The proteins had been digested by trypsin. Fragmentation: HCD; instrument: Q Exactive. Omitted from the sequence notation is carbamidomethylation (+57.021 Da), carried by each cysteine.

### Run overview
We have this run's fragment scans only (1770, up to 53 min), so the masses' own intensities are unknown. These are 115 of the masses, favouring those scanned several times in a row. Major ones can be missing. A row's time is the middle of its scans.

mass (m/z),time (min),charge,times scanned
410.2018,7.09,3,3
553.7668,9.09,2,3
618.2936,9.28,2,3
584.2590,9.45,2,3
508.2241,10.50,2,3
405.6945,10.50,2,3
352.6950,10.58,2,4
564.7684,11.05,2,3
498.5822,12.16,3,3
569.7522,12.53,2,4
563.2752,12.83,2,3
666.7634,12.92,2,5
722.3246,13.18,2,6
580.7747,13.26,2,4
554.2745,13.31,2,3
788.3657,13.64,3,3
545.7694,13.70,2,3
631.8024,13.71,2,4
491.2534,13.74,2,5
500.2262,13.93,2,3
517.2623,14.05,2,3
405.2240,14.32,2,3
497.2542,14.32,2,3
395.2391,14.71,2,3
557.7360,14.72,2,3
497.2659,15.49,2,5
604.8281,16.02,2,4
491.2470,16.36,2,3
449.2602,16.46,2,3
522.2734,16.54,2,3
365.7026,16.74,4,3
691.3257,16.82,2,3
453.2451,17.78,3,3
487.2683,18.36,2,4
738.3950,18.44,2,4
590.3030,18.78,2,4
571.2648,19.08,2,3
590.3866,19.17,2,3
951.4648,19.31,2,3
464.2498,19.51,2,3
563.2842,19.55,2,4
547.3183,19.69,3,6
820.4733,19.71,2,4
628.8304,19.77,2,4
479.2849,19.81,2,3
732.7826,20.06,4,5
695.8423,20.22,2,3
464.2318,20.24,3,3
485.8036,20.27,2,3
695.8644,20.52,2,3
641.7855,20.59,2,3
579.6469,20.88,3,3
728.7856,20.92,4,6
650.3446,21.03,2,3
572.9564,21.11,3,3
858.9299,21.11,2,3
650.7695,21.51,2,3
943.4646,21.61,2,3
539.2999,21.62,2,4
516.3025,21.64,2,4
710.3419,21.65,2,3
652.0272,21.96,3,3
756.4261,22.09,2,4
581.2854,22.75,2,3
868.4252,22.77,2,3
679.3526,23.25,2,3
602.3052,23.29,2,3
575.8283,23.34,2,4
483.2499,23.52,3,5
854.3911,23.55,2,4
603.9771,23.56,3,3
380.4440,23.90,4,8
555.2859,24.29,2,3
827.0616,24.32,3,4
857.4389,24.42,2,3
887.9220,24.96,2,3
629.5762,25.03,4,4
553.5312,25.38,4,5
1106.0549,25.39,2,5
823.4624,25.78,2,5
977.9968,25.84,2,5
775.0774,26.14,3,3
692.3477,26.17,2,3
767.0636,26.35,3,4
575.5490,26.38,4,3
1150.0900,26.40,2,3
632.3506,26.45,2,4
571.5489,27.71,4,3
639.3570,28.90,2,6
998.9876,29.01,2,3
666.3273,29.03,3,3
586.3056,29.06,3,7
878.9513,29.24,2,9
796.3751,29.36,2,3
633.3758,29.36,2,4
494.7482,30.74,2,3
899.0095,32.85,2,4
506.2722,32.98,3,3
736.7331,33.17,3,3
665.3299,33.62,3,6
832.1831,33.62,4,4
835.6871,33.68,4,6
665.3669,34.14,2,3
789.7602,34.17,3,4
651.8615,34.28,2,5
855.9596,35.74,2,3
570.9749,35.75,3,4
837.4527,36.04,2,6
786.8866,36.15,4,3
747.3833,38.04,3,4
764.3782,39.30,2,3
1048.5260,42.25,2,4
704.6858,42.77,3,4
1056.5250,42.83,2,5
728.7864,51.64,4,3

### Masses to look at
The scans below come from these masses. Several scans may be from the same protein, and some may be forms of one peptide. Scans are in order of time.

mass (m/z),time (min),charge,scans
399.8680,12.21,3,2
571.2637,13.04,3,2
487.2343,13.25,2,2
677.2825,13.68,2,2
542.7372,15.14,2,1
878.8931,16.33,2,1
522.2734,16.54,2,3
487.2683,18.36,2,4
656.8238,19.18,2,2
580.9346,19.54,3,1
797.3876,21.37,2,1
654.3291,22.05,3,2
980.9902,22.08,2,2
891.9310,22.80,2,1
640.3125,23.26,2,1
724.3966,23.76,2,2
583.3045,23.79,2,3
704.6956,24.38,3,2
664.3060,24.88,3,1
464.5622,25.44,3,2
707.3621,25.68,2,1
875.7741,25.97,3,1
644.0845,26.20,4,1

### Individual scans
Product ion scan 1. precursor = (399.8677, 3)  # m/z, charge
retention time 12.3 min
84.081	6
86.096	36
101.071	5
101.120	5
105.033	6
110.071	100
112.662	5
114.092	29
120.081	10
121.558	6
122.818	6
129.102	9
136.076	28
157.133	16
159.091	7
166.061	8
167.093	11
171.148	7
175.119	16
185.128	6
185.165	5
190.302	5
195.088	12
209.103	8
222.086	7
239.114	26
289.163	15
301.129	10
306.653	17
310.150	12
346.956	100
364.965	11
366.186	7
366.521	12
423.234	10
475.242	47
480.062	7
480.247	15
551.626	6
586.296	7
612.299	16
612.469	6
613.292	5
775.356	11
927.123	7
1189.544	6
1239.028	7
Explained peaks: {"immonium L/I": 86.096, "immonium H": 110.071, "immonium Y": 136.076, "int AI-CO": 157.133, "immonium W": 159.091, "y1": 175.119, "int AI": 185.128, "int HA": 209.103, "b2": 239.114, "y2": 289.163, "int YH": 301.129, "y4 2+": 306.653, "b3": 310.150, "y8 3+": 366.186, "b4": 423.234, "y3": 475.242, "y7 2+": 480.247, "b5": 586.296, "y4": 612.299, "y5": 775.356}
Putative peptide: THAIYHWNR
Match confidence: 99%
Other contenders: nothing close
Protein: Bifunctional purple acid phosphatase 26 (PAP26, Q949Y3, Arabidopsis thaliana)

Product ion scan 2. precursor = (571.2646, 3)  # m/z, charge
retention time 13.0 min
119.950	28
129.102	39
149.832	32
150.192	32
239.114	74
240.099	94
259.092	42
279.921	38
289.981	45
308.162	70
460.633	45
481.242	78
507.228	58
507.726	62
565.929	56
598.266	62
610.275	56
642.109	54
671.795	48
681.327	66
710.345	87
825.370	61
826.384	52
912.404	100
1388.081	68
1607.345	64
Explained peaks: none
Putative peptide: unidentified

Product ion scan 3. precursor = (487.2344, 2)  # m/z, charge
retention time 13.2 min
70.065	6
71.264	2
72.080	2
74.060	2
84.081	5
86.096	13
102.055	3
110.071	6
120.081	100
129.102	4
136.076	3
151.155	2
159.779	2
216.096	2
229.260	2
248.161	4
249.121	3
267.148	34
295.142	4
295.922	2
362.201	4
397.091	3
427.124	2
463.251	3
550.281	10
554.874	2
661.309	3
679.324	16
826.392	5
Explained peaks: {"immonium T": 74.060, "immonium K-NH3": 84.081, "immonium E": 102.055, "immonium F": 120.081, "y1-H2O": 129.102, "int TN": 216.096, "y2": 248.161, "a2": 267.148, "b2": 295.142, "y3": 362.201, "y4": 463.251, "y5": 550.281, "y6-H2O": 661.309, "y6": 679.324, "y7": 826.392}
Putative peptide: FFESTNTK
Match confidence: 99%
Other contenders: nothing close
Protein: Protein disulfide isomerase-like 1-1 (PDIL1-1, Q9XI01, Arabidopsis thaliana)

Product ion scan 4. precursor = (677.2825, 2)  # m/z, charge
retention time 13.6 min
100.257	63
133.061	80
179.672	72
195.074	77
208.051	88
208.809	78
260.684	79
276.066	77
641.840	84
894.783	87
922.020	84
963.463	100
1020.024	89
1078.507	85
Explained peaks: {"b2": 276.066, "y9": 963.463, "y10": 1078.507}
Putative peptide: DCDGDVTTDVTR
Match confidence: 60%
Other contenders: nothing close
Protein: hypothetical protein (AT9943_LOCUS1467, A0A7G2DWP6, Arabidopsis thaliana), if the peptide is right

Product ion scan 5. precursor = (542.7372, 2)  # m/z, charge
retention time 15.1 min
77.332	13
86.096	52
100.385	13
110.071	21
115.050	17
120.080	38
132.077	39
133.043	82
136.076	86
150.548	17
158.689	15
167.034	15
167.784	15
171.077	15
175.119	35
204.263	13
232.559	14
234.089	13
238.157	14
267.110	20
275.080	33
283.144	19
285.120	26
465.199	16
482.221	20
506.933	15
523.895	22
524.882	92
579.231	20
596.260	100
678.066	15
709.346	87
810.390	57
Explained peaks: {"immonium L/I": 86.096, "b2": 115.050, "immonium F": 120.080, "immonium C(cam)": 133.043, "y1": 175.119, "b3": 275.080, "y3": 482.221, "y4-NH3": 579.231, "y4": 596.260, "y5": 709.346, "y6": 810.390}
Putative peptide: GGCTINCFR
Match confidence: 99%
Other contenders: nothing close
Protein: hypothetical protein (AN1_LOCUS16578, A0A654FK09, Arabidopsis thaliana)

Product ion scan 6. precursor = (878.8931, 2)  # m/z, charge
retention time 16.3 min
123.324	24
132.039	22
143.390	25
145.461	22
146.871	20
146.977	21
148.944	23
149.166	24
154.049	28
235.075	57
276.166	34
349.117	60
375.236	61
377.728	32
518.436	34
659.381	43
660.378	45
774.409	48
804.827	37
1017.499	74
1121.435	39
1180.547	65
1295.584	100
Explained peaks: {"b2": 235.075, "y2": 276.166, "b3": 349.117, "y3": 375.236, "y6": 659.381, "y7": 774.409, "y9": 1017.499, "y10": 1180.547, "y11": 1295.584}
Putative peptide: SM[Oxidation]NIDYDQDGQVVTR
Match confidence: 99%
Other contenders: nothing close
Protein: Jacalin-related lectin 8 (JAL8, F4IB94, Arabidopsis thaliana)

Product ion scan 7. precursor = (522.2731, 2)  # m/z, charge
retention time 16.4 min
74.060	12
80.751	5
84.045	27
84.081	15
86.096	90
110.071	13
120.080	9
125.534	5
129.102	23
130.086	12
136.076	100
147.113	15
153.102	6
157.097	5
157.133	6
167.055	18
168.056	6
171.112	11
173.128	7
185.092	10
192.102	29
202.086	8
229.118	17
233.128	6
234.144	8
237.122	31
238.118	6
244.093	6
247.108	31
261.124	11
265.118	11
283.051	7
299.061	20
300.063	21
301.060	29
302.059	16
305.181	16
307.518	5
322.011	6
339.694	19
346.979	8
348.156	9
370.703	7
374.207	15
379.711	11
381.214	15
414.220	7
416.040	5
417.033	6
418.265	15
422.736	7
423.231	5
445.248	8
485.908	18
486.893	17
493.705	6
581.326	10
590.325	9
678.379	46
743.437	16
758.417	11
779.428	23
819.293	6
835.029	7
Explained peaks: {"immonium T": 74.060, "immonium K-NH3": 84.081, "immonium L/I": 86.096, "y1-H2O": 129.102, "y1-NH3": 130.086, "immonium Y": 136.076, "y1": 147.113, "int PY-CO": 233.128, "y2": 234.144, "a2": 237.122, "b2-H2O": 247.108, "int PY": 261.124, "b2": 265.118, "y3": 305.181, "y6 2+": 339.694, "b3-H2O": 348.156, "int PYL": 374.207, "y7-H2O 2+": 381.214, "y4": 418.265, "y5": 581.326, "y6": 678.379, "y7": 779.428}
Putative peptide: YTTPYLASK
Match confidence: 99%
Other contenders: nothing close
Protein: Bifunctional purple acid phosphatase 26 (PAP26, Q949Y3, Arabidopsis thaliana)

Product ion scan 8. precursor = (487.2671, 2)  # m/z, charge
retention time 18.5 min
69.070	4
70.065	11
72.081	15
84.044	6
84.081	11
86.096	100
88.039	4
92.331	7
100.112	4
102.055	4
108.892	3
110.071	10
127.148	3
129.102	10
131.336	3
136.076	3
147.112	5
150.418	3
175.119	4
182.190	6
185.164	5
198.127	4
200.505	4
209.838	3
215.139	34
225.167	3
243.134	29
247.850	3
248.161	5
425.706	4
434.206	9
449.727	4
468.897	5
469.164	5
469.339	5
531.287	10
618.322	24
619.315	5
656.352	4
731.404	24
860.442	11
Explained peaks: none
Putative peptide: no confident match

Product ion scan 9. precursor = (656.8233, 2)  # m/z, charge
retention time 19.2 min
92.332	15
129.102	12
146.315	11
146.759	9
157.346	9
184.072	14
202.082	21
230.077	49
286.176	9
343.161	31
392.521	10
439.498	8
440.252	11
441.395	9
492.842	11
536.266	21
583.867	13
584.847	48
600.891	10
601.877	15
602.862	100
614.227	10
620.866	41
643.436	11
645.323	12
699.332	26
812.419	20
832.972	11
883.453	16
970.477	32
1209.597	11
Explained peaks: {"y1-H2O": 129.102, "a2": 202.082, "b2": 230.077, "b3": 343.161, "y6": 536.266, "y7": 699.332, "y8": 812.419, "y9": 883.453, "y10": 970.477}
Putative peptide: NDISALYSSGASK
Match confidence: 99%
Other contenders: nothing close
Protein: GDSL esterase/lipase 22 (GLL22, Q1H583, Arabidopsis thaliana)

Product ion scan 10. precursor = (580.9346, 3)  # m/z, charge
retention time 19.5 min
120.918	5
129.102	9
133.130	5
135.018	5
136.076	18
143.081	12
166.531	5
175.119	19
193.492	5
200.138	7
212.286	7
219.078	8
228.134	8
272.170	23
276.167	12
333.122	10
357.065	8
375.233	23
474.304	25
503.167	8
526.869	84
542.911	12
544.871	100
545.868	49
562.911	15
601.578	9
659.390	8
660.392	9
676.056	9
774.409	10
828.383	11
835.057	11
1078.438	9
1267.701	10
Compared with scan 6, the neutral mass is about 15.99 Da lighter. Shared peaks include that scan's y2, y3, y6 and y7. Moved by the same mass: scan 6's b3 to 333.122.
Explained peaks: {"immonium Y": 136.076, "y1": 175.119, "b2": 219.078, "y2": 276.167, "b3": 333.122, "y3": 375.233, "y4": 474.304, "y6": 659.390, "y7": 774.409}
Putative peptide: SMNIDYDQDGQVVTR
Match confidence: 99%
Other contenders: nothing close
Protein: Jacalin-related lectin 8 (JAL8, F4IB94, Arabidopsis thaliana)

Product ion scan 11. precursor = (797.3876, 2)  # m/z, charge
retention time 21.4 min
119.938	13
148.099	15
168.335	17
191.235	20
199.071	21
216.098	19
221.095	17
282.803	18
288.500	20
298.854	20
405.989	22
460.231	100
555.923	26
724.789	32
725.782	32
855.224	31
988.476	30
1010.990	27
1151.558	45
Explained peaks: {"b2-NH3": 199.071, "b2": 216.098, "y4": 460.231, "y10": 988.476, "y11": 1151.558}
Putative peptide: TNINYVSAVGDPGMR
Match confidence: 90%
Other contenders: nothing close
Protein: hypothetical protein (AT9943_LOCUS1467, A0A7G2DWP6, Arabidopsis thaliana)

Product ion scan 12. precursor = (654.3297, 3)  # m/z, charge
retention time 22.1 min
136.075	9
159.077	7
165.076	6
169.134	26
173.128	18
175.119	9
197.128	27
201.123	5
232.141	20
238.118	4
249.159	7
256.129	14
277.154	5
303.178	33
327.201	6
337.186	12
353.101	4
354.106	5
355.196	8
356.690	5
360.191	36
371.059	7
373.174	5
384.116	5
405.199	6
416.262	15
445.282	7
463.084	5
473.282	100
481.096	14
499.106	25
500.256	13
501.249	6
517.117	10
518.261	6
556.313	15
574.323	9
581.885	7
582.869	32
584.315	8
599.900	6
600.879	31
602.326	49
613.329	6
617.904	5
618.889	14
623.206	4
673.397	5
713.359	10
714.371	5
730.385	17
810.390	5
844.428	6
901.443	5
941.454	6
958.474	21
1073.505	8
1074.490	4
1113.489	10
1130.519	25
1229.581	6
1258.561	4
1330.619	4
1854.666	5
Explained peaks: {"immonium Y": 136.075, "b2": 159.077, "int PV-CO": 169.134, "int TV-CO": 173.128, "y1": 175.119, "int PV": 197.128, "int TV": 201.123, "y2": 232.141, "b3-H2O": 238.118, "int YI-CO": 249.159, "b3": 256.129, "int YI": 277.154, "y3": 303.178, "a4": 327.201, "b4-H2O": 337.186, "b4": 355.196, "y7-H2O 2+": 356.690, "int PVY": 360.191, "int TVGD": 373.174, "y4": 416.262, "y5": 473.282, "b5": 518.261, "int PVYIT": 574.323, "y6-H2O": 584.315, "y6": 602.326, "b6-H2O": 613.329, "int PVYITV": 673.397, "y7-NH3": 713.359, "y7": 730.385, "y8": 844.428, "y9": 901.443, "y10": 958.474, "y11": 1073.505, "y12-NH3": 1113.489, "y12": 1130.519, "y13": 1229.581}
Putative peptide: SAPVYITVGDGGNQEGLAGR
Match confidence: 99%
Other contenders: nothing close
Protein: Bifunctional purple acid phosphatase 26 (PAP26, Q949Y3, Arabidopsis thaliana)

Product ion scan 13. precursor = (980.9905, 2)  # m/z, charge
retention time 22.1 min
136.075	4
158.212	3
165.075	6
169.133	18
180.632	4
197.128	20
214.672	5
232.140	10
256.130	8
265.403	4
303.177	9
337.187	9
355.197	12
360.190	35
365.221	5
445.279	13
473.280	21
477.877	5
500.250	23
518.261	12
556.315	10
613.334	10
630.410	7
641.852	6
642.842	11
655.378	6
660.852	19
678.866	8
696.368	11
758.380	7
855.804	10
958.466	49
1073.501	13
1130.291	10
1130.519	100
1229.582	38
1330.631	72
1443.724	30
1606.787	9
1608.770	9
The same neutral mass as scan 12, in a different charge state and at about the same time. The peaks in common include that scan's b5, y2, y3, y5, y10, y11, y12 and y13.
Explained peaks: {"immonium Y": 136.075, "int PV-CO": 169.133, "int PV": 197.128, "y2": 232.140, "b3": 256.130, "y3": 303.177, "b4-H2O": 337.187, "b4": 355.197, "int PVY": 360.190, "y5": 473.280, "b5-H2O": 500.250, "b5": 518.261, "b6-H2O": 613.334, "y10": 958.466, "y11": 1073.501, "y12": 1130.519, "y13": 1229.582, "y14": 1330.631, "y15": 1443.724, "y16": 1606.787}
Putative peptide: SAPVYITVGDGGNQEGLAGR
Match confidence: 99%
Other contenders: nothing close
Protein: Bifunctional purple acid phosphatase 26 (PAP26, Q949Y3, Arabidopsis thaliana)

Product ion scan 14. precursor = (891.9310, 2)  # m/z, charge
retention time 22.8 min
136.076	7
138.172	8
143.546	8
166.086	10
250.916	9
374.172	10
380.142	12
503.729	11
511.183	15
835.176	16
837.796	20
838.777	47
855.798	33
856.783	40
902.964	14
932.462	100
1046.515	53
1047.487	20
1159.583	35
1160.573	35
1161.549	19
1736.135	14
Explained peaks: {"immonium Y": 136.076, "int EMI": 374.172, "b3": 380.142, "b4": 511.183, "y9": 932.462, "y10": 1046.515, "y11": 1159.583}
Putative peptide: YSEMIINPGATAVCTR
Match confidence: 90%
Other contenders: nothing close
Protein: hypothetical protein (AT9943_LOCUS1467, A0A7G2DWP6, Arabidopsis thaliana)

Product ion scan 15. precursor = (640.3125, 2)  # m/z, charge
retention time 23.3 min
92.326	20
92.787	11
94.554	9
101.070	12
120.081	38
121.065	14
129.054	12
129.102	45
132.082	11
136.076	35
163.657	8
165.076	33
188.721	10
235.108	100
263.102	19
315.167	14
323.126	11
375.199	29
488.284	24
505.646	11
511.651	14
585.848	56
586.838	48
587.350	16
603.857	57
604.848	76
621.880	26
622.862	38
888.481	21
Explained peaks: {"immonium F": 120.081, "y1-H2O": 129.102, "a2": 235.108, "b2": 263.102, "y4": 375.199, "y5": 488.284, "y6": 587.350, "y9": 888.481}
Putative peptide: DFESDVVLGGNK
Match confidence: 90%
Other contenders: nothing close
Protein: CO(2)-response secreted protease (CRSP, Q9LNU1, Arabidopsis thaliana)

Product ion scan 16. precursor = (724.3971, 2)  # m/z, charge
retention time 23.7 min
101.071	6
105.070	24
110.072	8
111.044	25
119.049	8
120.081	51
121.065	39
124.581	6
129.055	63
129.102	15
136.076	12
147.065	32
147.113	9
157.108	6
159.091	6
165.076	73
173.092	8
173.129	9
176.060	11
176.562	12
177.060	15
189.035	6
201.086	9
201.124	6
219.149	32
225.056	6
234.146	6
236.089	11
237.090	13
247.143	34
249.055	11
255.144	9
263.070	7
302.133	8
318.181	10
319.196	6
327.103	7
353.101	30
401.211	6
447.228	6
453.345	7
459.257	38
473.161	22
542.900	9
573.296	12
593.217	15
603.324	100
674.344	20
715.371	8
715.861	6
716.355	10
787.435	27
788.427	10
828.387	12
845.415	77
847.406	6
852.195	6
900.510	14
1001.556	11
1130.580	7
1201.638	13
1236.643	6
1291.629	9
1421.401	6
Explained peaks: {"immonium F": 120.081, "y1-H2O": 129.102, "y1": 147.113, "a2": 219.149, "y2": 234.146, "b2": 247.143, "int AET": 302.133, "b3": 318.181, "b4": 447.228, "y5": 459.257, "y6": 573.296, "y7": 674.344, "y8": 787.435, "y9": 900.510, "y10": 1001.556, "y12": 1201.638}
Putative peptide: VFAETLLTNPGASK
Match confidence: 99%
Other contenders: nothing close
Protein: Fasciclin-like arabinogalactan protein 1 (FLA1, Q9FM65, Arabidopsis thaliana)

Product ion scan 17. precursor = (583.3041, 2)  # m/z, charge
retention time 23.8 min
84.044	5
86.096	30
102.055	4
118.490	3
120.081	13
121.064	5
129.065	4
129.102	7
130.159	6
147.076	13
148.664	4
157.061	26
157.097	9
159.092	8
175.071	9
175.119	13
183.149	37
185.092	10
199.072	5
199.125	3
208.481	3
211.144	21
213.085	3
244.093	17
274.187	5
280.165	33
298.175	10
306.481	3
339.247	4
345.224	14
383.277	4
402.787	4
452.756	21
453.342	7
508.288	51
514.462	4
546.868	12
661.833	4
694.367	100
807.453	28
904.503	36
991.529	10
Explained peaks: {"immonium L/I": 86.096, "a2": 147.076, "b2-H2O": 157.061, "int SP-CO": 157.097, "immonium W": 159.092, "b2": 175.071, "y1": 175.119, "int PL-CO": 183.149, "int SP": 185.092, "int PL": 211.144, "b3-H2O": 244.093, "y2": 274.187, "int SPL-H2O": 280.165, "int SPL": 298.175, "y3": 345.224, "y7 2+": 452.756, "y4": 508.288, "y5": 694.367, "y6": 807.453, "y7": 904.503, "y8": 991.529}
Putative peptide: SSSPLWYAVR
Match confidence: 99%
Other contenders: nothing close
Protein: Bifunctional purple acid phosphatase 26 (PAP26, Q949Y3, Arabidopsis thaliana)

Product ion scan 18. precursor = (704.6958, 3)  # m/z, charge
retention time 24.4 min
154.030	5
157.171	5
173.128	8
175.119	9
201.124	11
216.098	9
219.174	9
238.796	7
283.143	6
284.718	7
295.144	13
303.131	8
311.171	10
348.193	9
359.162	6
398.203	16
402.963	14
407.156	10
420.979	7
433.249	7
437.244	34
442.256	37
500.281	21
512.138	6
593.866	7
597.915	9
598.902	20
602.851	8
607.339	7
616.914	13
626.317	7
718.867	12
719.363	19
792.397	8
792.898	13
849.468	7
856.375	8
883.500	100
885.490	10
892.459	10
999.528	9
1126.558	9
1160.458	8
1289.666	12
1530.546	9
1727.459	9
Explained peaks: {"a2": 173.128, "y1": 175.119, "b2": 201.124, "int SQ": 216.098, "int FF": 295.144, "int SQS": 303.131, "b3-H2O": 311.171, "int SLF": 348.193, "b4-H2O": 398.203, "int YQD": 407.156, "y8-H2O 2+": 433.249, "y8 2+": 442.256, "y4": 500.281, "y12 2+": 718.867, "y12 2+ iso1": 719.363, "y13 2+": 792.397, "y13 2+ iso1": 792.898, "y8": 883.500, "y15 2+": 892.459, "y11": 1289.666}
Putative peptide: LSQSLFFYQDPGTKPVER
Match confidence: 90%
Other contenders: nothing close
Protein: hypothetical protein (AT9943_LOCUS1467, A0A7G2DWP6, Arabidopsis thaliana)

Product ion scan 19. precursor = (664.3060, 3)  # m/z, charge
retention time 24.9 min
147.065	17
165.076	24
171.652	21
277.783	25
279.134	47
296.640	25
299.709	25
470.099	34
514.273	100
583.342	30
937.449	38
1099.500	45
Explained peaks: {"y5": 514.273, "y9": 1099.500}
Putative peptide: FPFEAYHYYCVPGNAR
Match confidence: 60%
Other contenders: nothing close
Protein: hypothetical protein (AT9943_LOCUS1467, A0A7G2DWP6, Arabidopsis thaliana), if the peptide is right

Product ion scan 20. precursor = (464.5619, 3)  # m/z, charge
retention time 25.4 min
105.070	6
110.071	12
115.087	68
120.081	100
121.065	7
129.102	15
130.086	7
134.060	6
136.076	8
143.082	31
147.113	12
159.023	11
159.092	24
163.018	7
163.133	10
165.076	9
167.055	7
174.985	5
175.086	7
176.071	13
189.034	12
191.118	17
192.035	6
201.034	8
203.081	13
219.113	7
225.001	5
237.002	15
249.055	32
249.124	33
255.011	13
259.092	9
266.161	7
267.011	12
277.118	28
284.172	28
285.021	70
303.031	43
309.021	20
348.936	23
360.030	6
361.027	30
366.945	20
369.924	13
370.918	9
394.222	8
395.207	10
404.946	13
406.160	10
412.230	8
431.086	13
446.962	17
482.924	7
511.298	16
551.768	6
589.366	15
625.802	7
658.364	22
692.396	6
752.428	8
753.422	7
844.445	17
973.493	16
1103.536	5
Explained peaks: {"immonium H": 110.071, "a2": 115.087, "immonium F": 120.081, "y1-H2O": 129.102, "y1-NH3": 130.086, "b2": 143.082, "y1": 147.113, "immonium W": 159.092, "y2-H2O": 266.161, "y2": 284.172, "y3-H2O": 394.222, "y3-NH3": 395.207, "int FEE": 406.160, "y3": 412.230, "y4": 511.298, "y8 2+": 551.768, "y5": 658.364, "y6": 844.445, "y7": 973.493}
Putative peptide: AAFEEWFVQHK
Match confidence: 99%
Other contenders: nothing close
Protein: Bifunctional purple acid phosphatase 26 (PAP26, Q949Y3, Arabidopsis thaliana)

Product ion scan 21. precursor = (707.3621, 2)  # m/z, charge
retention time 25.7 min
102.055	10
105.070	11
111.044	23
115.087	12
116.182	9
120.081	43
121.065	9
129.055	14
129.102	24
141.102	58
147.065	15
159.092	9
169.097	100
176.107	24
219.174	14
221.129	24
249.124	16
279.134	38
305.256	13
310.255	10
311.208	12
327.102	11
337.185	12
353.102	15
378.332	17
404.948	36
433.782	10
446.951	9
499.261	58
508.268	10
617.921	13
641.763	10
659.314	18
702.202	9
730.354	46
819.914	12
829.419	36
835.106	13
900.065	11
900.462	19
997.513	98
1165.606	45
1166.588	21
Explained peaks: {"immonium F": 120.081, "a2": 221.129, "b2": 249.124, "y9 2+": 499.261, "y5": 659.314, "y6": 730.354, "y7": 829.419, "y8": 900.462, "y9": 997.513, "y11": 1165.606}
Putative peptide: FTPAPAVAYFSSR
Match confidence: 99%
Other contenders: nothing close
Protein: CO(2)-response secreted protease (CRSP, Q9LNU1, Arabidopsis thaliana)

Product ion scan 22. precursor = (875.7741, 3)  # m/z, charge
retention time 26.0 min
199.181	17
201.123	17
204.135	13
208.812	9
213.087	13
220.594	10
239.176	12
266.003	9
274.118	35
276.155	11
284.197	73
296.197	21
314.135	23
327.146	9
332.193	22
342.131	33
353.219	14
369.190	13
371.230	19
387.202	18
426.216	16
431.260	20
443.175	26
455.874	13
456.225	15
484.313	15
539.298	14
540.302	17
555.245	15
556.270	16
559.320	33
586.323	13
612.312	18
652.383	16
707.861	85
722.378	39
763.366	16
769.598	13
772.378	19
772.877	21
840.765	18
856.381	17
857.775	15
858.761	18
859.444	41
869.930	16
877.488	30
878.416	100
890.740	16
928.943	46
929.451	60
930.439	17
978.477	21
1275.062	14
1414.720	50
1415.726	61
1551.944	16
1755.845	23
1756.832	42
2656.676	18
Explained peaks: {"int IS": 201.123, "y2": 204.135, "int PD": 213.087, "int SW": 274.118, "b3": 284.197, "int TPD": 314.135, "y3": 332.193, "int PDE": 342.131, "int ISW-H2O": 369.190, "int ISW": 387.202, "y4": 431.260, "int TPDE": 443.175, "b5": 484.313, "int PGSSQV": 556.270, "y6": 559.320, "b6-H2O": 652.383, "y14 2+": 707.861, "y7": 722.378, "y15-H2O 2+": 763.366, "y15 2+": 772.378, "y15 2+ iso1": 772.877, "y8": 859.444, "y17 2+": 878.416, "y18 2+": 928.943, "y18 2+ iso1": 929.451, "y19 2+": 978.477, "y14": 1414.720, "y14 iso1": 1415.726, "y17": 1755.845}
Putative peptide: AVIISWVTPDEPGSSQVHYGAVQGK
Match confidence: 90%
Other contenders: nothing close
Protein: Bifunctional purple acid phosphatase 26 (PAP26, Q949Y3, Arabidopsis thaliana)

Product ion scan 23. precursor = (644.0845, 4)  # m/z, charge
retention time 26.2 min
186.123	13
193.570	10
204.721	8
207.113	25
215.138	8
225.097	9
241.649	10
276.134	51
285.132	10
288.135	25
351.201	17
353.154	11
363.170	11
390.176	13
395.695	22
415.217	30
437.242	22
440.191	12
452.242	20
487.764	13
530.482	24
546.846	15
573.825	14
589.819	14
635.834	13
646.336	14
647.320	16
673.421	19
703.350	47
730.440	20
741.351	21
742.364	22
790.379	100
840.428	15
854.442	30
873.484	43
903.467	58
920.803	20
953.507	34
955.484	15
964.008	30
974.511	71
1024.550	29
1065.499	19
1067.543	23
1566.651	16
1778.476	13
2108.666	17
Explained peaks: {"y2-H2O": 186.123, "int FQ": 276.134, "b3-H2O": 288.135, "y3": 351.201, "int GGHT": 353.154, "int FQN": 390.176, "y8 2+": 395.695, "int SDLV": 415.217, "y4": 452.242, "y10 2+": 487.764, "y6": 646.336, "b6": 647.320, "y7": 703.350, "b14-NH3 2+": 742.364, "y8": 790.379, "y9": 903.467, "b19-H2O 2+": 955.484, "y19 2+": 964.008, "y10": 974.511}
Putative peptide: ASFQNVGLDRPSDLVALSGGHTFGK
Match confidence: 90%
Other contenders: nothing close
Protein: Peroxidase 32 (PER32, Q9LHB9, Arabidopsis thaliana)

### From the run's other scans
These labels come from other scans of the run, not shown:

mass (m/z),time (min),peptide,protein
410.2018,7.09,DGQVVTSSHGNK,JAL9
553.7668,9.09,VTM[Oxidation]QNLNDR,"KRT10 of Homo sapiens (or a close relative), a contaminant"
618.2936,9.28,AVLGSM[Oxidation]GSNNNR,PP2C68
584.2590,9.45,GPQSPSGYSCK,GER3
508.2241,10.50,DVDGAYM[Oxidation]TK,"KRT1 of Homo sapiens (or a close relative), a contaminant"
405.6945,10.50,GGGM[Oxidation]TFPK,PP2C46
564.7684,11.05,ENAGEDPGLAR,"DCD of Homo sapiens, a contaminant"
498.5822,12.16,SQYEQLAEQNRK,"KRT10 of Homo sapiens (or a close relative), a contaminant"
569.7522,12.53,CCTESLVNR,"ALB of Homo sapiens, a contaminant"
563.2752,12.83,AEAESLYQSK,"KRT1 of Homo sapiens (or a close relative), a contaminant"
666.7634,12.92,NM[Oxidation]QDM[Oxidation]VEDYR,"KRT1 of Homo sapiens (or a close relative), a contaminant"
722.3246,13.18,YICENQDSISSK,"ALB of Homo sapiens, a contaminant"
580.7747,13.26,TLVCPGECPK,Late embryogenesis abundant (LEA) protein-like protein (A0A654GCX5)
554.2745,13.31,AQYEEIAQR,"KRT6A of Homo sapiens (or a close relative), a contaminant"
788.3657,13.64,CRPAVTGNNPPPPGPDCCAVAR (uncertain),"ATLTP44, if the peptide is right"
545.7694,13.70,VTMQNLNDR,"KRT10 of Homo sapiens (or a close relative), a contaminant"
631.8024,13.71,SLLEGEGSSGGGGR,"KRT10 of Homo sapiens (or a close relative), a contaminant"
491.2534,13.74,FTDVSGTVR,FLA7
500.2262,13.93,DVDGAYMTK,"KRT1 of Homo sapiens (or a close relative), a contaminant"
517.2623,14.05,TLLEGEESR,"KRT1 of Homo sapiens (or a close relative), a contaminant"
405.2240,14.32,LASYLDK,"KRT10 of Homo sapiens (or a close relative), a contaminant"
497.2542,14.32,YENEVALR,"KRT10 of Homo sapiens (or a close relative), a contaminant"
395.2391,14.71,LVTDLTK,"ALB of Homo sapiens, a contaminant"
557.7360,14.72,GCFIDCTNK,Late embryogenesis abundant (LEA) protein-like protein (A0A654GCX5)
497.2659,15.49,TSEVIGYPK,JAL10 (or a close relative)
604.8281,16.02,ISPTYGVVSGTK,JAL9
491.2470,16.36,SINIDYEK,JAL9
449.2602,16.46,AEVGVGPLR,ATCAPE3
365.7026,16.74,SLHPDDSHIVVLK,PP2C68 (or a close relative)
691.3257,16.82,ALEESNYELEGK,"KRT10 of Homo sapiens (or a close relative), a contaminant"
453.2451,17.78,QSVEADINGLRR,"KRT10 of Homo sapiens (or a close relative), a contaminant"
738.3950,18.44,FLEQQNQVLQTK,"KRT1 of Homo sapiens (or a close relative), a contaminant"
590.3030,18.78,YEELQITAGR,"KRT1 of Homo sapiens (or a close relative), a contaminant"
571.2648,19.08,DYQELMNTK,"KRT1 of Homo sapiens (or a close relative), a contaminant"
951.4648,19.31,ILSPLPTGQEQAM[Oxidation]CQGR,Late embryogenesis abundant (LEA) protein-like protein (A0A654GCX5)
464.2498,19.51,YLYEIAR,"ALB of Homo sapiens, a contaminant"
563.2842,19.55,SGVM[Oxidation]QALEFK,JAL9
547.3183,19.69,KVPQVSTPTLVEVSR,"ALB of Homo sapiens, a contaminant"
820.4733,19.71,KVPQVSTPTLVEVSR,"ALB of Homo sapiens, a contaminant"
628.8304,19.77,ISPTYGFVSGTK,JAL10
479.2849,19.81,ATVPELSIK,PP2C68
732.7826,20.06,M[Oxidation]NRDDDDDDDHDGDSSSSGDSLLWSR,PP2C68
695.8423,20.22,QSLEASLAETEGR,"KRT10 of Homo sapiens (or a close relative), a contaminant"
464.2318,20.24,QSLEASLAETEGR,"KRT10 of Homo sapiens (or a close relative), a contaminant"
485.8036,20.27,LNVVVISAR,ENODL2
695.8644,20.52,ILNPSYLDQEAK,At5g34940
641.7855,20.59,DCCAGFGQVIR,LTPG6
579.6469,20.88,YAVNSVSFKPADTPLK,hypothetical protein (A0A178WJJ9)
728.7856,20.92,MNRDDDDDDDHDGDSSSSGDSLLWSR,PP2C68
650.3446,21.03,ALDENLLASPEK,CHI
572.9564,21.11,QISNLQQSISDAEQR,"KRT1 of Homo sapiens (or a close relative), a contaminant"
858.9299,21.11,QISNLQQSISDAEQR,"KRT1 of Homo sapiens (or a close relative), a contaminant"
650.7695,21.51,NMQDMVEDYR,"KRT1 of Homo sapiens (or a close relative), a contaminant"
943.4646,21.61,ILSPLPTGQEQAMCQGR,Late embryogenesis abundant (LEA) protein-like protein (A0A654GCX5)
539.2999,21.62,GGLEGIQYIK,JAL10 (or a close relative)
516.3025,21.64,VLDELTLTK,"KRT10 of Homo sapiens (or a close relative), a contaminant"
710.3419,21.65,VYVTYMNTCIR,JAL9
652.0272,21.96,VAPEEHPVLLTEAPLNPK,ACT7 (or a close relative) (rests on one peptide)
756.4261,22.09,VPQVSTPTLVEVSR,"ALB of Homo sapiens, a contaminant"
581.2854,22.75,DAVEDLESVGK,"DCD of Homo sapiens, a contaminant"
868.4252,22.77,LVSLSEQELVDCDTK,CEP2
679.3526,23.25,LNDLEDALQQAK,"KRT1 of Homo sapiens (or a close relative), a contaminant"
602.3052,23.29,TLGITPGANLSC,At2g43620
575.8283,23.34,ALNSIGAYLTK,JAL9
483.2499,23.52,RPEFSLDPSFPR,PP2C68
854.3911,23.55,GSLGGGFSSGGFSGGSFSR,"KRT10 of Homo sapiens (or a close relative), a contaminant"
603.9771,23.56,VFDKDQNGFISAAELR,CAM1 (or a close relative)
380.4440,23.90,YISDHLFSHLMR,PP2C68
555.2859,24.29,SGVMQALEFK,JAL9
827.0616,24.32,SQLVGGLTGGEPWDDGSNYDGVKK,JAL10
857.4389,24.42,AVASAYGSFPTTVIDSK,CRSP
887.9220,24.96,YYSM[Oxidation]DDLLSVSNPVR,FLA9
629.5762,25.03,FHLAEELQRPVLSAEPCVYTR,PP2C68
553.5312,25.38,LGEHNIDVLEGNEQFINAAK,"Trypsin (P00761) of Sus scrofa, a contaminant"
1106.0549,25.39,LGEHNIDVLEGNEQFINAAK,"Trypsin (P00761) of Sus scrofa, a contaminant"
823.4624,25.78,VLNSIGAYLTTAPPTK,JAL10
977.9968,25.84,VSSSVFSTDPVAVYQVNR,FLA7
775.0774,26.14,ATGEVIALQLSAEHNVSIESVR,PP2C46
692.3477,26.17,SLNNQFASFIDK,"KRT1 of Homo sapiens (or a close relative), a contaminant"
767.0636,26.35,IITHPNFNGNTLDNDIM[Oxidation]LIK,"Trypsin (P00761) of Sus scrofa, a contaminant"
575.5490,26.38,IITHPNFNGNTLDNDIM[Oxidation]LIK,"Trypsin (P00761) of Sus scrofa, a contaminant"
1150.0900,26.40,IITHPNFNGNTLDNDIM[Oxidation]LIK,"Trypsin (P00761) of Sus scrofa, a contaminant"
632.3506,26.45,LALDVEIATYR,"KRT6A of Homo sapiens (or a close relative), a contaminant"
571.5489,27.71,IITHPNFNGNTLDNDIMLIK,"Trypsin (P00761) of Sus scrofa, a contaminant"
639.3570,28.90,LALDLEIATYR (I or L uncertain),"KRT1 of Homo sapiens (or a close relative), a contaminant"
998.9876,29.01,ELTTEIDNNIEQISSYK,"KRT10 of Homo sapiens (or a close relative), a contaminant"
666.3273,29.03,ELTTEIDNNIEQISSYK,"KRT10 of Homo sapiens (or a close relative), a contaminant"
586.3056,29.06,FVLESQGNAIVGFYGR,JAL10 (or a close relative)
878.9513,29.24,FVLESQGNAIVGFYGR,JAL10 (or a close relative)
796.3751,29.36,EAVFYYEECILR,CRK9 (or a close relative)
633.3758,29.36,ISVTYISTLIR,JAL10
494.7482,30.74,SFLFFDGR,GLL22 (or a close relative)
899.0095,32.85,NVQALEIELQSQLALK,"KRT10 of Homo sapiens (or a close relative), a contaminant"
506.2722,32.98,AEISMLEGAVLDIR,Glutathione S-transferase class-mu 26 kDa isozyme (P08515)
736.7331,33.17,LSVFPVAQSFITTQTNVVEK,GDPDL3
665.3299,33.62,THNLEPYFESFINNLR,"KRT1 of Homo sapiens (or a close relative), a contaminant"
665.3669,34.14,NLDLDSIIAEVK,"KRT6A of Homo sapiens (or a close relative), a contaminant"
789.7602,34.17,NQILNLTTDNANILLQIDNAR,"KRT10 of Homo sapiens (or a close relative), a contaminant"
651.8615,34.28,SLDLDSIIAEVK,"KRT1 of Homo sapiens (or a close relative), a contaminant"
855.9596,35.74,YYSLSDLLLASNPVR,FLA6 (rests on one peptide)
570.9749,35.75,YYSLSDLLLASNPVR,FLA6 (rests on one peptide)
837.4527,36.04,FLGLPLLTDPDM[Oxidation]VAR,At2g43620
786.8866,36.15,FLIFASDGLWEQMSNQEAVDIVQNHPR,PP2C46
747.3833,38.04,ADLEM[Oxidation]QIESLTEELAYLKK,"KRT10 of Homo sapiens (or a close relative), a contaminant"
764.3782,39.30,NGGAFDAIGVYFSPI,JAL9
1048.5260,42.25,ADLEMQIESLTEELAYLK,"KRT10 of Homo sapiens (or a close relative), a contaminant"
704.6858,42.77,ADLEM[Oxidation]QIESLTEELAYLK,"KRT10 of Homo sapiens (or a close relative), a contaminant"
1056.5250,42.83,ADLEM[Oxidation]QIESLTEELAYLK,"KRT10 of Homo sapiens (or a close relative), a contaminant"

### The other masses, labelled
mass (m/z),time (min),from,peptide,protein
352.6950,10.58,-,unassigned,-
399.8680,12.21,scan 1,THAIYHWNR,PAP26
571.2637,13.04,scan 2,unassigned,-
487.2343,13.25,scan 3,FFESTNTK,PDIL1-1
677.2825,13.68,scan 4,DCDGDVTTDVTR (uncertain),"hypothetical protein (A0A7G2DWP6), if the peptide is right"
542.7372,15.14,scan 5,GGCTINCFR,hypothetical protein (A0A654FK09)
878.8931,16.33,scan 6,SM[Oxidation]NIDYDQDGQVVTR,JAL8
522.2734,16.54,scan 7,YTTPYLASK,PAP26
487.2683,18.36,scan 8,unassigned,-
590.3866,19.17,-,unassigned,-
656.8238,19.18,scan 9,NDISALYSSGASK,GLL22
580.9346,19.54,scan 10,SMNIDYDQDGQVVTR,JAL8
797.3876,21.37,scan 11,TNINYVSAVGDPGMR,hypothetical protein (A0A7G2DWP6)
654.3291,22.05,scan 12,SAPVYITVGDGGNQEGLAGR,PAP26
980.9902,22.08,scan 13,SAPVYITVGDGGNQEGLAGR,PAP26
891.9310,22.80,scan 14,YSEMIINPGATAVCTR,hypothetical protein (A0A7G2DWP6)
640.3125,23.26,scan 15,DFESDVVLGGNK,CRSP
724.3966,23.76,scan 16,VFAETLLTNPGASK,FLA1
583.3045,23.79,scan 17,SSSPLWYAVR,PAP26
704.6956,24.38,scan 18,LSQSLFFYQDPGTKPVER,hypothetical protein (A0A7G2DWP6)
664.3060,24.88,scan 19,FPFEAYHYYCVPGNAR (uncertain),"hypothetical protein (A0A7G2DWP6), if the peptide is right"
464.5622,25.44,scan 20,AAFEEWFVQHK,PAP26
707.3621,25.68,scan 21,FTPAPAVAYFSSR,CRSP
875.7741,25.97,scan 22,AVIISWVTPDEPGSSQVHYGAVQGK,PAP26
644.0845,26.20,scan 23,ASFQNVGLDRPSDLVALSGGHTFGK,PER32
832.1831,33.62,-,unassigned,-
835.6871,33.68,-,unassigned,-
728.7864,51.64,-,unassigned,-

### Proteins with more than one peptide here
- Scans 1, 7, 12, 13, 17, 20 and 22: 6 peptides of Bifunctional purple acid phosphatase 26 (PAP26, Q949Y3, Arabidopsis thaliana). These scans cover residues 68-92, 249-267, 331-341, 378-397 and 424-432 of its 475 residues.
- Scans 11, 14 and 18: 3 peptides of hypothetical protein (AT9943_LOCUS1467, A0A7G2DWP6, Arabidopsis thaliana). These scans cover residues 35-49, 338-353 and 450-467 of its 1141 residues. Scans 4 and 19 may belong here too.
- Scans 15 and 21: 2 peptides of CO(2)-response secreted protease (CRSP, Q9LNU1, Arabidopsis thaliana). These scans cover residues 341-352 and 485-497 of its 769 residues.